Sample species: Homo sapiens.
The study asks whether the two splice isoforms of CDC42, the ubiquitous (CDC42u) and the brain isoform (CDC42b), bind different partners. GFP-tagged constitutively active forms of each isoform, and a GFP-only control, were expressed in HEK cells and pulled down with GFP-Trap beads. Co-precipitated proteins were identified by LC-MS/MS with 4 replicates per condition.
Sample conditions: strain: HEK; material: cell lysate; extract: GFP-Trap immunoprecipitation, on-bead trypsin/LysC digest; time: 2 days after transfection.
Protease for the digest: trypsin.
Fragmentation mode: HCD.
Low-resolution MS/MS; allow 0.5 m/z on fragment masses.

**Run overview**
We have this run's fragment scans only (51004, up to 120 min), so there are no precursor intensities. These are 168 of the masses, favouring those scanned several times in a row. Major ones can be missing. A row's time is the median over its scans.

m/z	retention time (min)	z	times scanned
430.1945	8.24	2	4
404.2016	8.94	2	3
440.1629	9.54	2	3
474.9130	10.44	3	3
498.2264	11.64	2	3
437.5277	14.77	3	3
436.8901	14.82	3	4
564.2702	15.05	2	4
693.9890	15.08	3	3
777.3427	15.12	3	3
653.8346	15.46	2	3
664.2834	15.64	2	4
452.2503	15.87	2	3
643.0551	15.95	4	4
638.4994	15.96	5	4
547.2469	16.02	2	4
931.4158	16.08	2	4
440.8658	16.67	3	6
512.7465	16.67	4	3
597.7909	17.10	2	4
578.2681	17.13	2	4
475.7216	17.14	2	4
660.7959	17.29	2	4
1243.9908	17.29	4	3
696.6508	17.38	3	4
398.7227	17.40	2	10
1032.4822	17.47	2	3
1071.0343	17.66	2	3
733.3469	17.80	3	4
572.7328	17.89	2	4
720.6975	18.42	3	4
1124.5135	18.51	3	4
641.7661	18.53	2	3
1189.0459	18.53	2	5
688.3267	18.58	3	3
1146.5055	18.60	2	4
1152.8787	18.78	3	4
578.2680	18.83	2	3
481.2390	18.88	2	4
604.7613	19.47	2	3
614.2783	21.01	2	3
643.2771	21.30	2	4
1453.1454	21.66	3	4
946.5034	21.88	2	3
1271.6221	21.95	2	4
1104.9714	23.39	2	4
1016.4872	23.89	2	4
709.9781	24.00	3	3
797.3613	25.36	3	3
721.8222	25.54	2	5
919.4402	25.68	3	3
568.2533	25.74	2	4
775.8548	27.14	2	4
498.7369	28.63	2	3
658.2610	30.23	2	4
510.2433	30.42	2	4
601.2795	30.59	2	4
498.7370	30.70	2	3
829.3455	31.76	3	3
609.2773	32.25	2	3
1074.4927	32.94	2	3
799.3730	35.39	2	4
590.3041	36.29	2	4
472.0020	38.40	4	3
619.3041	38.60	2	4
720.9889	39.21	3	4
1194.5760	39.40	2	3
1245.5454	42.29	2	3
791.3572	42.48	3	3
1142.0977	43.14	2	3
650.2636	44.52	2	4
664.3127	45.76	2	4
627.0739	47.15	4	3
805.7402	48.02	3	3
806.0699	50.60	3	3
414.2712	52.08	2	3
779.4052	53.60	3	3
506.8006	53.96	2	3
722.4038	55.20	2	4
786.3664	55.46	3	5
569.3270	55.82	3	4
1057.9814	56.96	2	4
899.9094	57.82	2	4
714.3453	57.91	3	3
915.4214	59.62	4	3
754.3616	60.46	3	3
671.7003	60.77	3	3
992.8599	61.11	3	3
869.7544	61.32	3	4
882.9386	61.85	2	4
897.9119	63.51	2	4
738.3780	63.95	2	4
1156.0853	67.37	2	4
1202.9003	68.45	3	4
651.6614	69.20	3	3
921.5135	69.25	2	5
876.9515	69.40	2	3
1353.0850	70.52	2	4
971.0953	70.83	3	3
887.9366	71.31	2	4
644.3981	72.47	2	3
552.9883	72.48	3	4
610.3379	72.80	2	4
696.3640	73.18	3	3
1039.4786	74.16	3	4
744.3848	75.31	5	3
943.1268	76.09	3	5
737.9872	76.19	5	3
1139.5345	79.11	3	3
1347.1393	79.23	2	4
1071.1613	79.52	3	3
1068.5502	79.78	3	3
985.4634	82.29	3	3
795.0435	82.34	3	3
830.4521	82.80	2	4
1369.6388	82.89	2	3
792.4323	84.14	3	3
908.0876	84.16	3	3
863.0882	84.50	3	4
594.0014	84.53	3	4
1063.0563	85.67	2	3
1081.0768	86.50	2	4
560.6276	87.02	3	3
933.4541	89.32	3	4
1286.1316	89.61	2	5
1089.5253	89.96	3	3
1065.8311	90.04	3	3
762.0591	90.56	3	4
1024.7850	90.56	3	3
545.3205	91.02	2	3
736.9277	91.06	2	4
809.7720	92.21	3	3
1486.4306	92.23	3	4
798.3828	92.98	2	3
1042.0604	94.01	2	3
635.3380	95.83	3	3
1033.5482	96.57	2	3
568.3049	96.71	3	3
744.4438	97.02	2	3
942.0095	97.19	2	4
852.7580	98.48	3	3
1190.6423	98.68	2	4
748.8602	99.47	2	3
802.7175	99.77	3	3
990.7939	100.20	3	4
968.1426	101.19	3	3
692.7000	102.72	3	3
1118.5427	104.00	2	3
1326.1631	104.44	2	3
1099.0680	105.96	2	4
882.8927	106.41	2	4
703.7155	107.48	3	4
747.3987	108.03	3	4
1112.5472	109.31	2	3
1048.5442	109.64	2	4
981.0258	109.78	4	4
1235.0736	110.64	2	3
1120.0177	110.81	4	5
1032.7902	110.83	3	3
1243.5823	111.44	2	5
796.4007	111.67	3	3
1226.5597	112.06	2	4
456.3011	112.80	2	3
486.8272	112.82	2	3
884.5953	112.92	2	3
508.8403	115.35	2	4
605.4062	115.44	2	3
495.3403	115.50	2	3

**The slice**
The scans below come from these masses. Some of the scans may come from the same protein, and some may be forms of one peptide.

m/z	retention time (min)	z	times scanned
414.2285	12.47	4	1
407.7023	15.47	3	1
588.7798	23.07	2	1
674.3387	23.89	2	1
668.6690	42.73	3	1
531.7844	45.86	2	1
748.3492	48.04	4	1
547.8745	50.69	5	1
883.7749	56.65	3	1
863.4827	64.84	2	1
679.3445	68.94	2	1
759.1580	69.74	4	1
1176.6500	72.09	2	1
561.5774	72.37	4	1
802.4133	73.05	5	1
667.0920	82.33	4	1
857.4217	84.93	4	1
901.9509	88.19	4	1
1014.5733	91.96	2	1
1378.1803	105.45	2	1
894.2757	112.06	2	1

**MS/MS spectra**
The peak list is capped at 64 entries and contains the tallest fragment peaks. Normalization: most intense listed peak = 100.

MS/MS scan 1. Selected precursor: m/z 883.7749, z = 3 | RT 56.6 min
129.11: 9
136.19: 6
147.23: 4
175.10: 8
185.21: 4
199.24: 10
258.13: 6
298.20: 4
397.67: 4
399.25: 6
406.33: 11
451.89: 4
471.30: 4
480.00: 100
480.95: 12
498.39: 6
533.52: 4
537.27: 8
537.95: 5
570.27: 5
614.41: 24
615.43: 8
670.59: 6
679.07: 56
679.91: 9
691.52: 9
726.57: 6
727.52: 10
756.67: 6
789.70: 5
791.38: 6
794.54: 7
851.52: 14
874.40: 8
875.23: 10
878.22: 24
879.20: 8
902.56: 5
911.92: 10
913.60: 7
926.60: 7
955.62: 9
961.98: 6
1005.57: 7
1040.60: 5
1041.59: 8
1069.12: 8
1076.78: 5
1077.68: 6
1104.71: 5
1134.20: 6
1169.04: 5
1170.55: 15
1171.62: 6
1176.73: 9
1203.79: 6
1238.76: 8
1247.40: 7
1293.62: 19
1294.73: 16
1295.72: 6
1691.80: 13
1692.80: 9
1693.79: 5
What it could be: {"LIRDFQEYVEPGEDFPASPQRR": "90%"}
Source protein: Cytoplasmic dynein 1 light intermediate chain 1 (DYNC1LI1, Q9Y6G9)
Identified fragments:
| m/z | ion |
|---|---|
| 480.00 | y8++ |
| 679.07 | y12++ |
| 1293.62 | b10+ |
| 1294.73 | b10+ 13C |
| 1691.80 | b14+ |
| 406.33 | y7++ |
| 199.24 | a2+ |
| 1692.80 | b14+ 13C |
| 175.10 | y1+ |
| 874.40 | y15++ or a7+ |
| 537.27 | y9++ |
| 794.54 | y7-NH3+ |
| 498.39 | b4+ |
| 1134.20 | y19++ |
| 136.19 | imm Y |
| 1076.78 | y18++ |
| 902.56 | b7+ |
| 451.89 | b7++ |
| 533.52 | b8++ |

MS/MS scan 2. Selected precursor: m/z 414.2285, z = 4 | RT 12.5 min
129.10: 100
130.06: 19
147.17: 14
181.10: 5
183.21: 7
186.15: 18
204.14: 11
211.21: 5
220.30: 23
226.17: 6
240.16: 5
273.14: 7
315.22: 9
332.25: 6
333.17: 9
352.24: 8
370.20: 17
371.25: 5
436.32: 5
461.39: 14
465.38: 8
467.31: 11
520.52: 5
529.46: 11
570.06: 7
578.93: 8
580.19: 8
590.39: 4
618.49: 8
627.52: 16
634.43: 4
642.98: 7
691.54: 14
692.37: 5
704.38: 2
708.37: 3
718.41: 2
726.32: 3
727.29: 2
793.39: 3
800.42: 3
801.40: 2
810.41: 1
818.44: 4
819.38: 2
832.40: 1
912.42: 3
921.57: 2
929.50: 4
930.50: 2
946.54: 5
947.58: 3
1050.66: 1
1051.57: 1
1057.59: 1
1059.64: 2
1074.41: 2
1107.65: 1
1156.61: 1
What it could be: {"KSGKPPLQNNEKEGK": "98%"}
Source protein: ATP-binding cassette sub-family D member 3 (ABCD3, P28288)
Identified fragments:
| m/z | ion |
|---|---|
| 129.10 | y1-H2O+ |
| 186.15 | y2-H2O+ |
| 627.52 | y11++ |
| 147.17 | y1+ |
| 461.39 | y4+ or y12+++ |
| 691.54 | y12++ |
| 204.14 | y2+ |
| 315.22 | y3-H2O+ |
| 333.17 | y3+ |
| 578.93 | y10++ |
| 618.49 | y11-H2O++ |
| 273.14 | b3+ |
| 946.54 | y8+ |
| 590.39 | y5+ |
| 818.44 | y7+ |
| 947.58 | y8+ 13C |
| 800.42 | y7-H2O+ |
| 708.37 | b7+ |
| 704.38 | y6+ |
| 1059.64 | y9+ |
| 819.38 | y7+ 13C |
| 1156.61 | y10+ |

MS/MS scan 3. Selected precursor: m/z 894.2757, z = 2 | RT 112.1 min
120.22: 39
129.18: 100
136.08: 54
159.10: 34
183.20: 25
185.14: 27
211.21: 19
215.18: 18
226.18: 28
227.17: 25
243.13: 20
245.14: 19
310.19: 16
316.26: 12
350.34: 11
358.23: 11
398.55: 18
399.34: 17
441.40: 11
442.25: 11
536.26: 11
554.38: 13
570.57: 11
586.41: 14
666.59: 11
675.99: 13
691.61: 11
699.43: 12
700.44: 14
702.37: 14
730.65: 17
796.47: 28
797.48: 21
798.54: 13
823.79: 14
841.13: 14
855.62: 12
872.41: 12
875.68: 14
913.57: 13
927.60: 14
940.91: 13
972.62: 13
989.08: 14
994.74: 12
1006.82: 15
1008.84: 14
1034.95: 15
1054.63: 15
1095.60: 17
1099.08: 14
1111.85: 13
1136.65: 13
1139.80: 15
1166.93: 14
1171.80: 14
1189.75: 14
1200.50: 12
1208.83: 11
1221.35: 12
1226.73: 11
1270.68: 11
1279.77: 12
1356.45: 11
What it could be: no confident match

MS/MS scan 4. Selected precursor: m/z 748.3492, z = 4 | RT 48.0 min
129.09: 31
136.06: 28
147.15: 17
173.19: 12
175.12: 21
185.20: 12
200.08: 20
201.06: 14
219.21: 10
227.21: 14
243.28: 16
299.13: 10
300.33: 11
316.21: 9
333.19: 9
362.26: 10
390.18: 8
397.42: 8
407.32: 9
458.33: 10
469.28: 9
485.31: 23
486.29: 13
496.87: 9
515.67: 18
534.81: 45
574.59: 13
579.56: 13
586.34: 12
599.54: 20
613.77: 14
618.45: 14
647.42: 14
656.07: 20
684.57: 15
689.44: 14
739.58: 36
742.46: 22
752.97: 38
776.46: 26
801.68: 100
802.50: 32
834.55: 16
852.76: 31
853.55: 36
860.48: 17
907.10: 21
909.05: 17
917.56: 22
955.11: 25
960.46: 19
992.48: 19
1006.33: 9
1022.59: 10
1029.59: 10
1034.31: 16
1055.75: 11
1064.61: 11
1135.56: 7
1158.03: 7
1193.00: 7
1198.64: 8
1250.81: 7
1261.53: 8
What it could be: {"GAPETLHSMFSQCPPDYHHIHTEISR": "90%"}
Source protein: Endoplasmic reticulum transmembrane helix translocase (ATP13A1, Q9HD20)
Identified fragments:
| m/z | ion |
|---|---|
| 801.68 | y13++ |
| 534.81 | y13+++ |
| 752.97 | y12++ |
| 129.09 | b2+ |
| 852.76 | y14++ |
| 136.06 | imm Y |
| 955.11 | y24+++ |
| 742.46 | y6+ |
| 175.12 | y1+ |
| 992.48 | y8+ |
| 960.46 | y16++ |
| 1034.31 | y17++ |
| 496.87 | y8++ |
| 397.42 | b8++ |

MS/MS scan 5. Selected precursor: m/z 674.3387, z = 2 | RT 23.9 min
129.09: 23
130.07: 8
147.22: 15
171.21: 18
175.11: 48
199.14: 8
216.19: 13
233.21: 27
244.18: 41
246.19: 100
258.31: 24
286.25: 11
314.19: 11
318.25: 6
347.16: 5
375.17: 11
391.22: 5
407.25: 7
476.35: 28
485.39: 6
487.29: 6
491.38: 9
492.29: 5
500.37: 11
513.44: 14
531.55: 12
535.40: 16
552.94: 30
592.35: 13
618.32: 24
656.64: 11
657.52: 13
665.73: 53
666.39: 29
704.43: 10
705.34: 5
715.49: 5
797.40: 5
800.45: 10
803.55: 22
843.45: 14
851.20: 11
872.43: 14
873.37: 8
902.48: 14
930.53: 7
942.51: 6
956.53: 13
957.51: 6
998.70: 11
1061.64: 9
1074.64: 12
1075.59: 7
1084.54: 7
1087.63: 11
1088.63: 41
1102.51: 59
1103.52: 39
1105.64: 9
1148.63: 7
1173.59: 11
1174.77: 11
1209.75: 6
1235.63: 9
What it could be: {"NEMLRVETEAR": "99%"}
Source protein: ATPase family AAA domain-containing protein 3B (ATAD3B, Q5T9A4)
Identified fragments:
| m/z | ion |
|---|---|
| 246.19 | y2+ |
| 1102.51 | b9+ |
| 665.73 | parent-H2O++ |
| 175.11 | y1+ |
| 244.18 | b2+ |
| 1103.52 | b9+ 13C |
| 552.94 | y9++ |
| 476.35 | y4+ |
| 872.43 | b7+ |
| 843.45 | y7-NH3+ |
| 216.19 | a2+ |
| 956.53 | y8-NH3+ or b8-NH3+ |
| 1173.59 | b10+ |
| 375.17 | b3+ or y3+ |
| 1174.77 | b10+ 13C |
| 704.43 | y6+ |
| 873.37 | b7+ 13C |
| 1084.54 | b9-H2O+ |
| 347.16 | a3+ |
| 705.34 | y6+ 13C |
| 715.49 | a6+ |

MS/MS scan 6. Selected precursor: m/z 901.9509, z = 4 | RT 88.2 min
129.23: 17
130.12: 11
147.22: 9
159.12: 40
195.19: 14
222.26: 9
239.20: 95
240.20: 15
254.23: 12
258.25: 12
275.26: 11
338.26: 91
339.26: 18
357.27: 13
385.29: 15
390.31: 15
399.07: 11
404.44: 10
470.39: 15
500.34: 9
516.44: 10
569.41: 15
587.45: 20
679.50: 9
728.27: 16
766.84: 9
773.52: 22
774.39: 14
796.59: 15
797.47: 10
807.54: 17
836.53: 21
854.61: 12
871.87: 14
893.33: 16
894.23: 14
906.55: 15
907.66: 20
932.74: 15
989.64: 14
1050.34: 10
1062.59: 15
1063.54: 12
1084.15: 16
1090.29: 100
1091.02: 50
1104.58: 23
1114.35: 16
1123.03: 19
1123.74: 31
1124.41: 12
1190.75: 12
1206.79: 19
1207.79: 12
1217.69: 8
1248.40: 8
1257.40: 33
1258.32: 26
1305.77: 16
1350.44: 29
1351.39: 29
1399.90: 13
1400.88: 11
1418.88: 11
What it could be: {"THVPMLQVWTADKPHPQEEYLDCLWAQIQK": "90%"}
Source protein: Nuclear cap-binding protein subunit 1 (NCBP1, Q09161)
Identified fragments:
| m/z | ion |
|---|---|
| 1090.29 | y27+++ |
| 239.20 | b2+ |
| 338.26 | b3+ |
| 159.12 | imm W |
| 1257.40 | y21++ |
| 1351.39 | b23-H2O++ |
| 1350.44 | y22++ |
| 1104.58 | y9+ |
| 773.52 | y6+ |
| 587.45 | y5+ |
| 1206.79 | y20++ |
| 1123.03 | y28+++ |
| 807.54 | b7+ |
| 906.55 | b8+ |
| 932.74 | y15++ |
| 569.41 | y5-H2O+ |
| 989.64 | y8+ |
| 774.39 | y6+ 13C |
| 1399.90 | y23++ |
| 258.25 | y2-NH3+ |
| 275.26 | y2+ |
| 404.44 | b7++ |
| 516.44 | y4+ |
| 147.22 | y1+ |
| 679.50 | b6+ |
| 1217.69 | y10+ |

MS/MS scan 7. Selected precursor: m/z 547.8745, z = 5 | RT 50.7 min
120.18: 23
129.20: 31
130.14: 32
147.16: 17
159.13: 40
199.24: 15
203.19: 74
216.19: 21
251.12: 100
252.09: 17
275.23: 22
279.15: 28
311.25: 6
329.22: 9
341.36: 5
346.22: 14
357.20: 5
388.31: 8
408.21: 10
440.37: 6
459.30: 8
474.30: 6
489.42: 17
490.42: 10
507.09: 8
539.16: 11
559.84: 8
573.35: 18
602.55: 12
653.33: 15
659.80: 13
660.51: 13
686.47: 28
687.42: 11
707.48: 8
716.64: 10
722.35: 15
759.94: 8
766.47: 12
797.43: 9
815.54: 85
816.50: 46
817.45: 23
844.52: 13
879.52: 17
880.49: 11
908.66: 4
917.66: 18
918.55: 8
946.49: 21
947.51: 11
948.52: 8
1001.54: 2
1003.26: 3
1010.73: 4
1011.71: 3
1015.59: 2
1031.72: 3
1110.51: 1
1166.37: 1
What it could be: no confident match

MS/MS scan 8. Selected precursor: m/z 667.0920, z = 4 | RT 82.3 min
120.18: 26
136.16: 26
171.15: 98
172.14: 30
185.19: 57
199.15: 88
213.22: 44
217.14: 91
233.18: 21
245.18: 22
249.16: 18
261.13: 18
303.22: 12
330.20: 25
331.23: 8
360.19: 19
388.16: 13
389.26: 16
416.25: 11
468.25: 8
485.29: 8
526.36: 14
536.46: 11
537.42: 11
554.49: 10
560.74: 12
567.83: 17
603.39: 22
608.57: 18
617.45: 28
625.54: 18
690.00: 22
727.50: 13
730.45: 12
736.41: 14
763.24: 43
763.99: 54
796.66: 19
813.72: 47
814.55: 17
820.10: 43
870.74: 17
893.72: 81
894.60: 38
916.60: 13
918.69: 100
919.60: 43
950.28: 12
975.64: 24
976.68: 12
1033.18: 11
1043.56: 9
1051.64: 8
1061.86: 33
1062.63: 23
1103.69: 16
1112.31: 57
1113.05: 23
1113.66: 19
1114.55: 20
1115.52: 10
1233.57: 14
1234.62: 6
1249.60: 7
What it could be: {"VVMITGDNPLTACHVAQELHFIEK": "90%"}
Source protein: Endoplasmic reticulum transmembrane helix translocase (ATP13A1, Q9HD20)
Identified fragments:
| m/z | ion |
|---|---|
| 918.69 | y16++ |
| 171.15 | a2+ |
| 199.15 | b2+ |
| 1112.31 | y20++ |
| 813.72 | y14++ |
| 763.24 | y13++ |
| 1061.86 | y19++ |
| 120.18 | imm F |
| 330.20 | b3+ |
| 975.64 | y17++ |
| 1114.55 | y9+ |
| 1113.66 | a11+ |
| 389.26 | y3+ |
| 526.36 | b5-H2O+ |
| 536.46 | y4+ |
| 1033.18 | y18++ |
| 1115.52 | y9+ 13C |
| 1043.56 | y8+ |
| 485.29 | y12+++ |

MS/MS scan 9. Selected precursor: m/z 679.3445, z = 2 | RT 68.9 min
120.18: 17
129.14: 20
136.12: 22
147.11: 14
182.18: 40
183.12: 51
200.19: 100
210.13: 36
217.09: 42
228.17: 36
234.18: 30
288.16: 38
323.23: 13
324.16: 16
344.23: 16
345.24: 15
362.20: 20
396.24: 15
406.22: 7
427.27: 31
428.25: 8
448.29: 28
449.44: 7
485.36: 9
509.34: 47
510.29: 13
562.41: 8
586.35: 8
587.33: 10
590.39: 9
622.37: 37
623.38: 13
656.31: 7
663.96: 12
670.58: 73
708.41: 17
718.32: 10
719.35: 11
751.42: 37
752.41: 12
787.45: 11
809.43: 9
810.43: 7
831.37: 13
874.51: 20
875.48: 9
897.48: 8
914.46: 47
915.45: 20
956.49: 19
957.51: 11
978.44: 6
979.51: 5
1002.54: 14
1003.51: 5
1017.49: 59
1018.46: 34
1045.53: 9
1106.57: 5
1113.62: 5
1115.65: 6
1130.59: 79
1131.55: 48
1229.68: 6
What it could be: {"QVLCYELFQSK": "90%"}
Source protein: Serine/threonine-protein kinase MRCK alpha (CDC42BPA, Q5VT25)
Identified fragments:
| m/z | ion |
|---|---|
| 200.19 | a2+ |
| 1130.59 | y9+ |
| 670.58 | parent-H2O++ |
| 1017.49 | y8+ |
| 1131.55 | y9+ 13C |
| 509.34 | y4+ |
| 914.46 | y7+ |
| 217.09 | y2-NH3+ |
| 751.42 | y6+ |
| 622.37 | y5+ |
| 210.13 | b2-H2O+ |
| 228.17 | b2+ |
| 1018.46 | y8+ 13C |
| 427.27 | b4-NH3+ |
| 234.18 | y2+ |
| 136.12 | imm Y |
| 362.20 | y3+ |
| 129.14 | y1-H2O+ |
| 915.45 | y7+ 13C |
| 120.18 | imm F |
| 324.16 | b3-NH3+ |
| 344.23 | y3-H2O+ |
| 147.11 | y1+ |
| 623.38 | y5+ 13C |
| 831.37 | b7-H2O+ |
| 323.23 | b3-H2O+ |
| 510.29 | y4+ 13C |
| 752.41 | y6+ 13C |
| 719.35 | b6-NH3+ |
| 718.32 | b6-H2O+ |
| 428.25 | b4-NH3+ 13C |
| 897.48 | y7-NH3+ |
| 978.44 | b8-H2O+ |
| 1229.68 | y10+ |
| 1106.57 | b9-H2O+ |
| 1113.62 | y9-NH3+ |

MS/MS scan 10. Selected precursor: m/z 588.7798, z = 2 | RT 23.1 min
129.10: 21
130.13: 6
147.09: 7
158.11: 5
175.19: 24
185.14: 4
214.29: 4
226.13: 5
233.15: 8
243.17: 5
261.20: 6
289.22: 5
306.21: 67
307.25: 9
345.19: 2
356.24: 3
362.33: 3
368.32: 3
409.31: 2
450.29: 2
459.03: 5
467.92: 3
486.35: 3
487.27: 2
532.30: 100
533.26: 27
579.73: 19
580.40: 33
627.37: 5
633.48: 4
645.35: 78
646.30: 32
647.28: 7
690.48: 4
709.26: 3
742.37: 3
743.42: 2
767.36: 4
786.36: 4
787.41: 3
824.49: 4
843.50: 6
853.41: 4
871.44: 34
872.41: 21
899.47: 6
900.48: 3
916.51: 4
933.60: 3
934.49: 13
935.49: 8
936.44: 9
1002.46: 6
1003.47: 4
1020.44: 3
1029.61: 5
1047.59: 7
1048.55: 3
What it could be: {"EMLRDPEMR": "99%"}
Source protein: Serine/threonine-protein kinase MRCK alpha (CDC42BPA, Q5VT25)
Identified fragments:
| m/z | ion |
|---|---|
| 532.30 | y4+ |
| 645.35 | b5+ |
| 306.21 | y2+ |
| 871.44 | b7+ |
| 646.30 | b5+ 13C |
| 533.26 | y4+ 13C |
| 175.19 | y1+ |
| 872.41 | b7+ 13C |
| 579.73 | parent-H2O++ |
| 233.15 | a2+ |
| 1047.59 | y8+ |
| 1002.46 | b8+ |
| 261.20 | b2+ |
| 899.47 | y7-NH3+ |
| 289.22 | y2-NH3+ |
| 627.37 | b5-H2O+ |
| 1029.61 | y8-H2O+ |
| 243.17 | b2-H2O+ |
| 158.11 | y1-NH3+ |
| 786.36 | y6-NH3+ |
| 1003.47 | b8+ 13C |
| 853.41 | b7-H2O+ |
| 916.51 | y7+ |
| 900.48 | y7-NH3+ 13C |
| 1048.55 | y8+ 13C |
| 356.24 | b3-H2O+ |
| 742.37 | b6+ |

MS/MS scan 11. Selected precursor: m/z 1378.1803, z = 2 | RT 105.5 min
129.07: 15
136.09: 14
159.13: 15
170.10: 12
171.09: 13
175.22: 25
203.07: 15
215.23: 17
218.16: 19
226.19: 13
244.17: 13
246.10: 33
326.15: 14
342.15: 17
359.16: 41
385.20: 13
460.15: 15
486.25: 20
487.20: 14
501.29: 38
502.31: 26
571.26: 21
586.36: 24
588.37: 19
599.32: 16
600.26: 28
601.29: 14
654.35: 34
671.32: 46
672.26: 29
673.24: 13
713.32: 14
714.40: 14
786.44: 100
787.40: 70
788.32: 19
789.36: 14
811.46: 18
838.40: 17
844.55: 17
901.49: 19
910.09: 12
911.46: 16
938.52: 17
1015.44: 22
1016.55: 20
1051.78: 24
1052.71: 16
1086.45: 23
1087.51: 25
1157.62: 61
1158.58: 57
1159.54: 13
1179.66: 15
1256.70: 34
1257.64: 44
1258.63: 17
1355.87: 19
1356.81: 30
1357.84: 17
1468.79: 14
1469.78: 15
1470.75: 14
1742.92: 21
What it could be: {"NMITGTAPLDGCILVVAANDGPMPQTR": "90%"}
Source protein: Elongation factor Tu, mitochondrial (TUFM, P49411)
Identified fragments:
| m/z | ion |
|---|---|
| 786.44 | y7+ or b8+ |
| 1157.62 | y11+ |
| 671.32 | b7-H2O+ |
| 359.16 | b3+ |
| 501.29 | y4+ |
| 1256.70 | y12+ |
| 246.10 | b2+ |
| 600.26 | b6-H2O+ |
| 175.22 | y1+ |
| 1086.45 | y10+ |
| 1015.44 | y9+ |
| 901.49 | y8+ |
| 218.16 | a2+ |
| 342.15 | b3-NH3+ |
| 1469.78 | y14+ 13C |
| 460.15 | b4+ |
| 1468.79 | y14+ |

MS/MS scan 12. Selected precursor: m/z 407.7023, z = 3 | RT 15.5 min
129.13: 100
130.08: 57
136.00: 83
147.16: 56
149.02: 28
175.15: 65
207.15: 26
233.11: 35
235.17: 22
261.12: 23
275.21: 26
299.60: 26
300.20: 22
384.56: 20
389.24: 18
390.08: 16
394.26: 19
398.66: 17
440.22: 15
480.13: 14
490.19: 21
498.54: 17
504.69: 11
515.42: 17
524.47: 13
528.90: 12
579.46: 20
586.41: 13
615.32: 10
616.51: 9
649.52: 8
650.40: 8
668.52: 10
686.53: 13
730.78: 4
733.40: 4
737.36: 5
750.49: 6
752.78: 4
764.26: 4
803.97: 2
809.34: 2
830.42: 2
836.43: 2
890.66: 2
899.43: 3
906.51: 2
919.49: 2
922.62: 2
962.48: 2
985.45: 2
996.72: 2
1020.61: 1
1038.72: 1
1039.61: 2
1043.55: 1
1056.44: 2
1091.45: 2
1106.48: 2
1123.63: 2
What it could be: unknown

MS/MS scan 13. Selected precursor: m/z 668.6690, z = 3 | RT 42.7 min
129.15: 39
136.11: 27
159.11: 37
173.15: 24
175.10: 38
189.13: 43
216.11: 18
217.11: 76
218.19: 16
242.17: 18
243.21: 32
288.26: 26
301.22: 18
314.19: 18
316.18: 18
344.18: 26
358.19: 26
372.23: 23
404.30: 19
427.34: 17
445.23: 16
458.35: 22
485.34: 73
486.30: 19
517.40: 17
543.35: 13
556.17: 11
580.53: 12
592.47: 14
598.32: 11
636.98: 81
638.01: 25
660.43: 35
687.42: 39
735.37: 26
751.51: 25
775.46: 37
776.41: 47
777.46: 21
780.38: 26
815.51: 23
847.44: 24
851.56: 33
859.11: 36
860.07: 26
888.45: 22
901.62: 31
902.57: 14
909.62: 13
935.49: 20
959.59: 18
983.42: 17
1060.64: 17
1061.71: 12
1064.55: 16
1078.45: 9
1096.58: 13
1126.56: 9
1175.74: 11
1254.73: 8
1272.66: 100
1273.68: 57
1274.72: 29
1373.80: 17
What it could be: {"LCASGAGATPDTAIEEIKEK": "90%"}
Source protein: Cytosolic Fe-S cluster assembly factor NUBP1 (NUBP1, P53384)
Identified fragments:
| m/z | ion |
|---|---|
| 1272.66 | y11+ |
| 636.98 | y11++ |
| 217.11 | b2+ |
| 1273.68 | y11+ 13C |
| 189.13 | a2+ |
| 129.15 | y1-H2O+ |
| 687.42 | y12++ |
| 775.46 | y6+ |
| 859.11 | y17++ |
| 735.37 | b16-H2O++ |
| 288.26 | b3+ |
| 751.51 | y14++ |
| 815.51 | y16++ |
| 888.45 | y7+ |
| 404.30 | y3+ |
| 959.59 | y8+ |
| 1060.64 | y9+ |
| 1373.80 | y12+ |
| 517.40 | y4+ |
| 1061.71 | y9+ 13C |
| 1175.74 | y10+ |
| 1254.73 | y11-H2O+ |

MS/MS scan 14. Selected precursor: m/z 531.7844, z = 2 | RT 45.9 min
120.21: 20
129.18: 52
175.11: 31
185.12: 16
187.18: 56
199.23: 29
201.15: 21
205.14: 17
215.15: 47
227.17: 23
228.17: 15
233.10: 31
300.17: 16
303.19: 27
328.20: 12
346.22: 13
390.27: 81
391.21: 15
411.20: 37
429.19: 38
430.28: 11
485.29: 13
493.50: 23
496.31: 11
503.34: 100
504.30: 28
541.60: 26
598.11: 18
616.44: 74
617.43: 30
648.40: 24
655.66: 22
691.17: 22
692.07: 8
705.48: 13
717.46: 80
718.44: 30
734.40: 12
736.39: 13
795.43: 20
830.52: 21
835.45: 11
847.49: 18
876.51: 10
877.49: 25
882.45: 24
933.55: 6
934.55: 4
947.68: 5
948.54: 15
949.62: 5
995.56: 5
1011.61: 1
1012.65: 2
What it could be: {"ECLTLLSQR": "90%"}
Source protein: Metaxin-1 (MTX1, Q13505)
Identified fragments:
| m/z | ion |
|---|---|
| 503.34 | y4+ |
| 390.27 | y3+ |
| 717.46 | y6+ |
| 616.44 | y5+ |
| 215.15 | b2-H2O+ |
| 429.19 | b4-H2O+ |
| 175.11 | y1+ |
| 233.10 | b2+ |
| 617.43 | y5+ 13C |
| 718.44 | y6+ 13C |
| 504.30 | y4+ 13C |
| 303.19 | y2+ |
| 830.52 | y7+ |
| 205.14 | a2+ |
| 391.21 | y3+ 13C |
| 485.29 | y4-H2O+ |
| 346.22 | b3+ |
| 328.20 | b3-H2O+ |
| 430.28 | b4-H2O+ 13C |
| 933.55 | y8+ |
| 934.55 | y8+ 13C |

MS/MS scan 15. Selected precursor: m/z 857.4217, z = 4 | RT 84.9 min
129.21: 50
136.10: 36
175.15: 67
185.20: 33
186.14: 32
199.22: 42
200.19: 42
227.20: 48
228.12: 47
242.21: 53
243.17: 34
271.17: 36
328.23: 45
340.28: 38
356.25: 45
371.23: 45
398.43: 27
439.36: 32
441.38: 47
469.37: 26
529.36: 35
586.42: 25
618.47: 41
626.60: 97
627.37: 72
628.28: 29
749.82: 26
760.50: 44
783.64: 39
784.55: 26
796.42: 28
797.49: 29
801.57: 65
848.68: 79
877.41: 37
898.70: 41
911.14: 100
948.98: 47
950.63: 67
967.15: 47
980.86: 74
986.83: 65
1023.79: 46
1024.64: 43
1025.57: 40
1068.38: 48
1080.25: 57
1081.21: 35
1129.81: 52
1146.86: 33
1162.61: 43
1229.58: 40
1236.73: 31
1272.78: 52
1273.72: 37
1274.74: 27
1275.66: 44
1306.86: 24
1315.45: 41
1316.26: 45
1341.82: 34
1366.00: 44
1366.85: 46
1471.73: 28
What it could be: {"AGGLGINLTSANVVILHDIDCNPYNDKQ[+0.9840]AEDR": "30%", "AGGLGINLTSANVVILHDIDCNPYN[+0.9840]DKQAEDR": "25%", "AGGLGINLTSANVVILHDIDCN[+0.9840]PYNDKQAEDR": "15%", "AGGLGINLTSAN[+0.9840]VVILHDIDCNPYNDKQAEDR": "5%"}
Source protein: SWI/SNF-related matrix-associated actin-dependent regulator of chromatin subfamily A containing DEAD/H box 1 (SMARCAD1, Q9H4L7), if the peptide is right
Identified fragments (top candidate):
| m/z | ion |
|---|---|
| 848.68 | y22+++ |
| 175.15 | y1+ |
| 129.21 | b2+ |
| 948.98 | y25+++ |
| 1023.79 | y17++ |
| 356.25 | b5+ |
| 1366.00 | y24++ |
| 136.10 | imm Y |
| 1236.73 | y10+ or y21++ |
| 797.49 | b9+ |
| 469.37 | b6+ |
| 1306.86 | y23-H2O++ |

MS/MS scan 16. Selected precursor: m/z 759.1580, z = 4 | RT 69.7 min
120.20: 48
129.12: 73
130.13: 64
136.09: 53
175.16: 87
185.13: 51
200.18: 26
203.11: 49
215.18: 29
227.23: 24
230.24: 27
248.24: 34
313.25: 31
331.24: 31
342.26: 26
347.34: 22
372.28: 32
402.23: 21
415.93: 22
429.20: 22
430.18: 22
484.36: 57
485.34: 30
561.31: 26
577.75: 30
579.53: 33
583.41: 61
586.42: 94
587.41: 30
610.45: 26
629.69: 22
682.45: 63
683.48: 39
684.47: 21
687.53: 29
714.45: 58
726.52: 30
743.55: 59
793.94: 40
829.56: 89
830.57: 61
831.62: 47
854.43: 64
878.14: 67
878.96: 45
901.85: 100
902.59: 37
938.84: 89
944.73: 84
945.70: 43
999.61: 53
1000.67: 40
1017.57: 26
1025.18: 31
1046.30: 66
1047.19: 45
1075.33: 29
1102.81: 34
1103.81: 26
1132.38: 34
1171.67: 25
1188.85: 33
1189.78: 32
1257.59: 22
What it could be: {"TTQAAAIIDHERIALGNEEGLFVVHVTK via the M+1 peak": "70%", "TTQAAAIIDHERIALGN(deam)EEGLFVVHVTK": "10%"}
Source protein: Serine/threonine-protein kinase MRCK alpha (CDC42BPA, Q5VT25), if the peptide is right
Identified fragments (top candidate):
| m/z | ion |
|---|---|
| 901.85 | y25+++ |
| 829.56 | y7+ |
| 175.16 | a2+ |
| 129.12 | y1-H2O+ |
| 878.14 | y24+++ |
| 1046.30 | b20++ |
| 682.45 | y6+ |
| 583.41 | y5+ |
| 830.57 | y7+ 13C |
| 484.36 | y4+ |
| 999.61 | y9+ |
| 185.13 | b2-H2O+ |
| 203.11 | b2+ |
| 120.20 | imm F |
| 1000.67 | y9+ 13C |
| 248.24 | y2+ |
| 1132.38 | y20++ |
| 1102.81 | b21++ |
| 1188.85 | y21++ |
| 331.24 | b3+ |
| 230.24 | y2-H2O+ |
| 1017.57 | b19++ |
| 629.69 | y11++ or b18-H2O+++ |
| 1257.59 | y11+ |
| 347.34 | y3+ |
| 402.23 | b4+ |

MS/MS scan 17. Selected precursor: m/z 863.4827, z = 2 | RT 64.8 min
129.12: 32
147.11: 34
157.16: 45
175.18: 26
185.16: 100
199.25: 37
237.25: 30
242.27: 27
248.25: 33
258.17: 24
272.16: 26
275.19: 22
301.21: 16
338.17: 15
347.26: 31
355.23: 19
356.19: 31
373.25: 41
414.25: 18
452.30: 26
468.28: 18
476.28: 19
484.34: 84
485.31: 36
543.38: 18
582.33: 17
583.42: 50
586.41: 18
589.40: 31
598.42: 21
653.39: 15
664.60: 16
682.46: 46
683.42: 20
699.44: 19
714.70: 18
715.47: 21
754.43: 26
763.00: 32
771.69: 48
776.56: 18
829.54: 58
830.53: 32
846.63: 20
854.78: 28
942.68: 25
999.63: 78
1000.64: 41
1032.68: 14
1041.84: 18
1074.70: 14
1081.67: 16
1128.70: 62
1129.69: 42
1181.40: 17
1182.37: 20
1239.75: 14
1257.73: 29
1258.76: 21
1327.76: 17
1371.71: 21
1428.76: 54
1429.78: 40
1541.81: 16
What it could be: {"IALGNEEGLFVVHVTK": "99%"}
Source protein: Serine/threonine-protein kinase MRCK alpha (CDC42BPA, Q5VT25)
Identified fragments:
| m/z | ion |
|---|---|
| 185.16 | b2+ |
| 484.34 | y4+ |
| 999.63 | y9+ |
| 1128.70 | y10+ |
| 829.54 | y7+ |
| 1428.76 | y13+ |
| 583.42 | y5+ |
| 771.69 | y14++ |
| 682.46 | y6+ |
| 157.16 | a2+ |
| 1129.69 | y10+ 13C |
| 1000.64 | y9+ 13C |
| 1429.78 | y13+ 13C |
| 485.31 | y4+ 13C |
| 147.11 | y1+ |
| 248.25 | y2+ |
| 830.53 | y7+ 13C |
| 129.12 | y1-H2O+ |
| 347.26 | y3+ |
| 1257.73 | y11+ |
| 854.78 | parent-H2O++ |
| 452.30 | b5-NH3+ |
| 942.68 | y8+ |
| 598.42 | b6+ |
| 1258.76 | y11+ 13C |
| 1371.71 | y12+ |
| 683.42 | y6+ 13C |
| 699.44 | a7+ |
| 355.23 | b4+ |
| 1541.81 | y14+ |
| 1239.75 | y11-H2O+ |

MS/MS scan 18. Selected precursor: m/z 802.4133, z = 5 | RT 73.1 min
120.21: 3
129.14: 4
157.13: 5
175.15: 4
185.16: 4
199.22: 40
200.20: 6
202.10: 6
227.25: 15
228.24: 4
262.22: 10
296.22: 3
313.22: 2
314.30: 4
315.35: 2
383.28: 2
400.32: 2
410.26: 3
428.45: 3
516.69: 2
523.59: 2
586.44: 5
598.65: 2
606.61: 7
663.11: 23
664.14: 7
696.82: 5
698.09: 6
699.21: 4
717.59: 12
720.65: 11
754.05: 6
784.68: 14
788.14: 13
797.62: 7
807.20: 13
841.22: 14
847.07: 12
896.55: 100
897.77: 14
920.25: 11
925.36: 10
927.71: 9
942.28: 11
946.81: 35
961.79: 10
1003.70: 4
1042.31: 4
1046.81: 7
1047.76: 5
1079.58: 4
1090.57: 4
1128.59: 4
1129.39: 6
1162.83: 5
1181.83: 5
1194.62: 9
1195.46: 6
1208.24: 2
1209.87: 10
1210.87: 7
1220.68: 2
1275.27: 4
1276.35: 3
What it could be: {"LISNPTNFNHIAHMGPGDGIQILKDLPMNPRPQESR": "99%"}
Source protein: Serine/threonine-protein kinase MRCK alpha (CDC42BPA, Q5VT25)
Identified fragments:
| m/z | ion |
|---|---|
| 896.55 | y24+++ |
| 199.22 | a2+ |
| 663.11 | y11++ |
| 227.25 | b2+ |
| 784.68 | y13++ |
| 841.22 | y14++ |
| 807.20 | y22+++ |
| 788.14 | y21+++ |
| 720.65 | y12++ |
| 920.25 | y25+++ |
| 1209.87 | y22++ |
| 262.22 | y2+ |
| 961.79 | y16++ |
| 1194.62 | y10-NH3+ or y32+++ |
| 1046.81 | y18++ |
| 157.13 | y1-H2O+ |
| 314.30 | b3+ |
| 1275.27 | y23++ |
| 175.15 | y1+ |
| 410.26 | b4-H2O+ |
| 296.22 | b3-H2O+ |
| 120.21 | imm F |

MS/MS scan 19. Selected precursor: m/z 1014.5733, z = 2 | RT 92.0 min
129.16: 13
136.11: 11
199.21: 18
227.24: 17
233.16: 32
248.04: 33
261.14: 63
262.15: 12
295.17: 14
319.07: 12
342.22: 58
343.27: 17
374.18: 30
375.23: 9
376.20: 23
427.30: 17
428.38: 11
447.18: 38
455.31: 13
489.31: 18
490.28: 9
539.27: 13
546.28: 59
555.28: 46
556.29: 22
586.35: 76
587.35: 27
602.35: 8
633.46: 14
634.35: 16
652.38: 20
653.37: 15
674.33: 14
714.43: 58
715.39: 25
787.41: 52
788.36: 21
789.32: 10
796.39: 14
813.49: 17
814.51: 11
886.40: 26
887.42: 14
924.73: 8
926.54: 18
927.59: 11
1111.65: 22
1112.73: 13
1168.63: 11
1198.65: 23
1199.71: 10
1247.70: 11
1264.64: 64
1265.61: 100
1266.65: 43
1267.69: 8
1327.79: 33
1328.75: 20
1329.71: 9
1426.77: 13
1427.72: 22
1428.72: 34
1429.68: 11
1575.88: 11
What it could be: {"KLQWLVSAWSQVGALVSR": "80%"}
Source protein: Isoform 2 of A disintegrin and metalloproteinase with thrombospondin motifs 16 (ADAMTS16, Q8TE57-2), if the peptide is right
Identified fragments:
| m/z | ion |
|---|---|
| 342.22 | a3+ |
| 1327.79 | b11+ |
| 1328.75 | b11+ 13C |
| 652.38 | b5-NH3+ |
| 926.54 | b8+ |
| 1426.77 | b12+ |
| 539.27 | b4-NH3+ |
| 927.59 | b8+ 13C |
| 602.35 | y6+ |

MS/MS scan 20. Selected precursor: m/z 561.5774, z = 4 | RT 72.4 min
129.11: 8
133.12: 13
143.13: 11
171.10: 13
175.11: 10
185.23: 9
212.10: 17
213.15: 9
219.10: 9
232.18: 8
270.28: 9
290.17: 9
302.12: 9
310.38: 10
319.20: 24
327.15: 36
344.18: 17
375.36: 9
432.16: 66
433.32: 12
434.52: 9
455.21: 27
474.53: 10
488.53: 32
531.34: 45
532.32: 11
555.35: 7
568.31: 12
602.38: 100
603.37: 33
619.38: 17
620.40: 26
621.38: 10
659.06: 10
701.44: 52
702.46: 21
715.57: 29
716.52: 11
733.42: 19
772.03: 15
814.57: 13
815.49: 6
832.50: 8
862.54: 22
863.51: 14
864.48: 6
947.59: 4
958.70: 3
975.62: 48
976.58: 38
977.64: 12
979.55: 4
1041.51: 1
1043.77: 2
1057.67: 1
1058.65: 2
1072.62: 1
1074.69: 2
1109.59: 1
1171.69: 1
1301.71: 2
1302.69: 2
What it could be: {"KIHQIELIPNDQLVAVISGR": "99%"}
Source protein: Serine/threonine-protein kinase MRCK alpha (CDC42BPA, Q5VT25)
Identified fragments:
| m/z | ion |
|---|---|
| 602.38 | y6+ |
| 432.16 | y4+ |
| 701.44 | y7+ |
| 975.62 | b8+ |
| 531.34 | y5+ |
| 976.58 | b8+ 13C |
| 603.37 | y6+ 13C |
| 488.53 | b8++ |
| 715.57 | b12++ |
| 620.40 | b5+ |
| 319.20 | y3+ |
| 862.54 | b7+ |
| 702.46 | y7+ 13C |
| 772.03 | b13++ |
| 863.51 | b7+ 13C |
| 814.57 | y8+ |
| 433.32 | y4+ 13C |
| 532.32 | y5+ 13C |
| 621.38 | b5+ 13C |
| 175.11 | y1+ |
| 302.12 | y3-NH3+ |
| 375.36 | b6++ |
| 232.18 | y2+ |
| 815.49 | y8+ 13C |
| 947.59 | a8+ |
| 958.70 | b8-NH3+ |
| 1301.71 | b11+ |
| 1057.67 | y10+ |
| 1072.62 | b9+ |
| 1171.69 | y11+ |

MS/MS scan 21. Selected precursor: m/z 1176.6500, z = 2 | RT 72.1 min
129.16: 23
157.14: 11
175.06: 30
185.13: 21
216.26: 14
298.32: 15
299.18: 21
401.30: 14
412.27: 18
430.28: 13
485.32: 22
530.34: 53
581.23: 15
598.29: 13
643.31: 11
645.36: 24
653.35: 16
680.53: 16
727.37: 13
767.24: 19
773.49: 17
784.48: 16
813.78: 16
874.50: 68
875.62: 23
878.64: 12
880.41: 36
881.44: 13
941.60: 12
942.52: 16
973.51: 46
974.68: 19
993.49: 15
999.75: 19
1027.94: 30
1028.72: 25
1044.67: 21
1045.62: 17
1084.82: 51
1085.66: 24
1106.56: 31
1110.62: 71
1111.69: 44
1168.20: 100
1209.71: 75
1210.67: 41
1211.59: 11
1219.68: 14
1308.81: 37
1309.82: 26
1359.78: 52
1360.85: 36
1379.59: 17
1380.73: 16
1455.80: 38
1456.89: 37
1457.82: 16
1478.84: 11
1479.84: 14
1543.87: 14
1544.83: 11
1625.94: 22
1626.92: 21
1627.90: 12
Against scan 17, this peptide measures about 626.33 Da heavier. Shared peaks include that scan's b2+ and b6+. Moved by the same mass: scan 17's y1+ to 773.49 (y6+ here), y2+ to 874.50 (y7+ here), y3+ to 973.51 (y8+ here), y4+ to 1110.62 (y9+ here), y5+ to 1209.71 (y10+ here).
What it could be: {"IALGNEEGLFVVHVTKDEIIR": "99%"}
Source protein: Serine/threonine-protein kinase MRCK alpha (CDC42BPA, Q5VT25)
Identified fragments:
| m/z | ion |
|---|---|
| 1209.71 | y10+ |
| 1110.62 | y9+ |
| 874.50 | y7+ |
| 530.34 | y4+ |
| 1084.82 | y19++ |
| 973.51 | y8+ |
| 1111.69 | y9+ 13C |
| 1210.67 | y10+ 13C |
| 1455.80 | y12+ |
| 1456.89 | y12+ 13C |
| 1308.81 | y11+ |
| 880.41 | b9-NH3+ |
| 1027.94 | y18++ |
| 175.06 | y1+ |
| 1309.82 | y11+ 13C |
| 645.36 | y5+ |
| 875.62 | y7+ 13C |
| 1625.94 | y14+ |
| 1626.92 | y14+ 13C |
| 185.13 | b2+ |
| 1044.67 | b10+ |
| 767.24 | b8-NH3+ |
| 974.68 | y8+ 13C |
| 999.75 | y17++ |
| 773.49 | y6+ |
| 1379.59 | b13+ |
| 1045.62 | b10+ 13C |
| 813.78 | y14++ |
| 942.52 | y16++ |
| 1380.73 | b13+ 13C |
| 784.48 | b8+ |
| 581.23 | b6-NH3+ |
| 298.32 | b3+ |
| 401.30 | y3+ |
| 727.37 | b7+ |
| 598.29 | b6+ |
| 881.44 | b9-NH3+ 13C |
| 157.14 | a2+ or y1-H2O+ |
| 1478.84 | b14+ |

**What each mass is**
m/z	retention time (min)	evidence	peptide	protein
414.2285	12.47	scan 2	KSGKPPLQNNEKEGK	ABCD3
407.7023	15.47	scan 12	unknown	-
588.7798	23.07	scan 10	EMLRDPEMR	CDC42BPA
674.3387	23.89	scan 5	NEMLRVETEAR	ATAD3B
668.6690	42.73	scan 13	LCASGAGATPDTAIEEIKEK	NUBP1
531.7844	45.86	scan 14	ECLTLLSQR	MTX1
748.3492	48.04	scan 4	GAPETLHSMFSQCPPDYHHIHTEISR	ATP13A1
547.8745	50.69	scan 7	unknown	-
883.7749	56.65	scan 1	LIRDFQEYVEPGEDFPASPQRR	DYNC1LI1
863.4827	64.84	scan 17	IALGNEEGLFVVHVTK	CDC42BPA
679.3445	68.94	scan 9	QVLCYELFQSK	CDC42BPA
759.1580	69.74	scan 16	TTQAAAIIDHERIALGNEEGLFVVHVTK via the M+1 peak (uncertain)	CDC42BPA, if the peptide is right
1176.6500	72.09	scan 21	IALGNEEGLFVVHVTKDEIIR	CDC42BPA
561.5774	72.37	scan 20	KIHQIELIPNDQLVAVISGR	CDC42BPA
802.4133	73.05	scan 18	LISNPTNFNHIAHMGPGDGIQILKDLPMNPRPQESR	CDC42BPA
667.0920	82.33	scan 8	VVMITGDNPLTACHVAQELHFIEK	ATP13A1
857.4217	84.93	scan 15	AGGLGINLTSANVVILHDIDCNPYNDKQ[+0.9840]AEDR (only a guess)	SMARCAD1, if the peptide is right
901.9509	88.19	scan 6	THVPMLQVWTADKPHPQEEYLDCLWAQIQK	NCBP1
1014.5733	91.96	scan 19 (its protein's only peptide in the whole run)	KLQWLVSAWSQVGALVSR (uncertain)	ADAMTS16, if the peptide is right (rests on one peptide)
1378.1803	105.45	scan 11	NMITGTAPLDGCILVVAANDGPMPQTR	TUFM
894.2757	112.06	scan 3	unknown	-

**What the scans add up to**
- Scans 4 and 8: 2 peptides of Endoplasmic reticulum transmembrane helix translocase (ATP13A1, Q9HD20). These scans cover residues 655-680 and 743-766 of its 1204 residues.
- Scans 9, 10, 17, 18, 20 and 21: 6 peptides of Serine/threonine-protein kinase MRCK alpha (CDC42BPA, Q5VT25). These scans cover residues 1241-1261, 1267-1286, 1337-1347, 1559-1567 and 1570-1605 of its 1732 residues. Scan 16 may belong here too.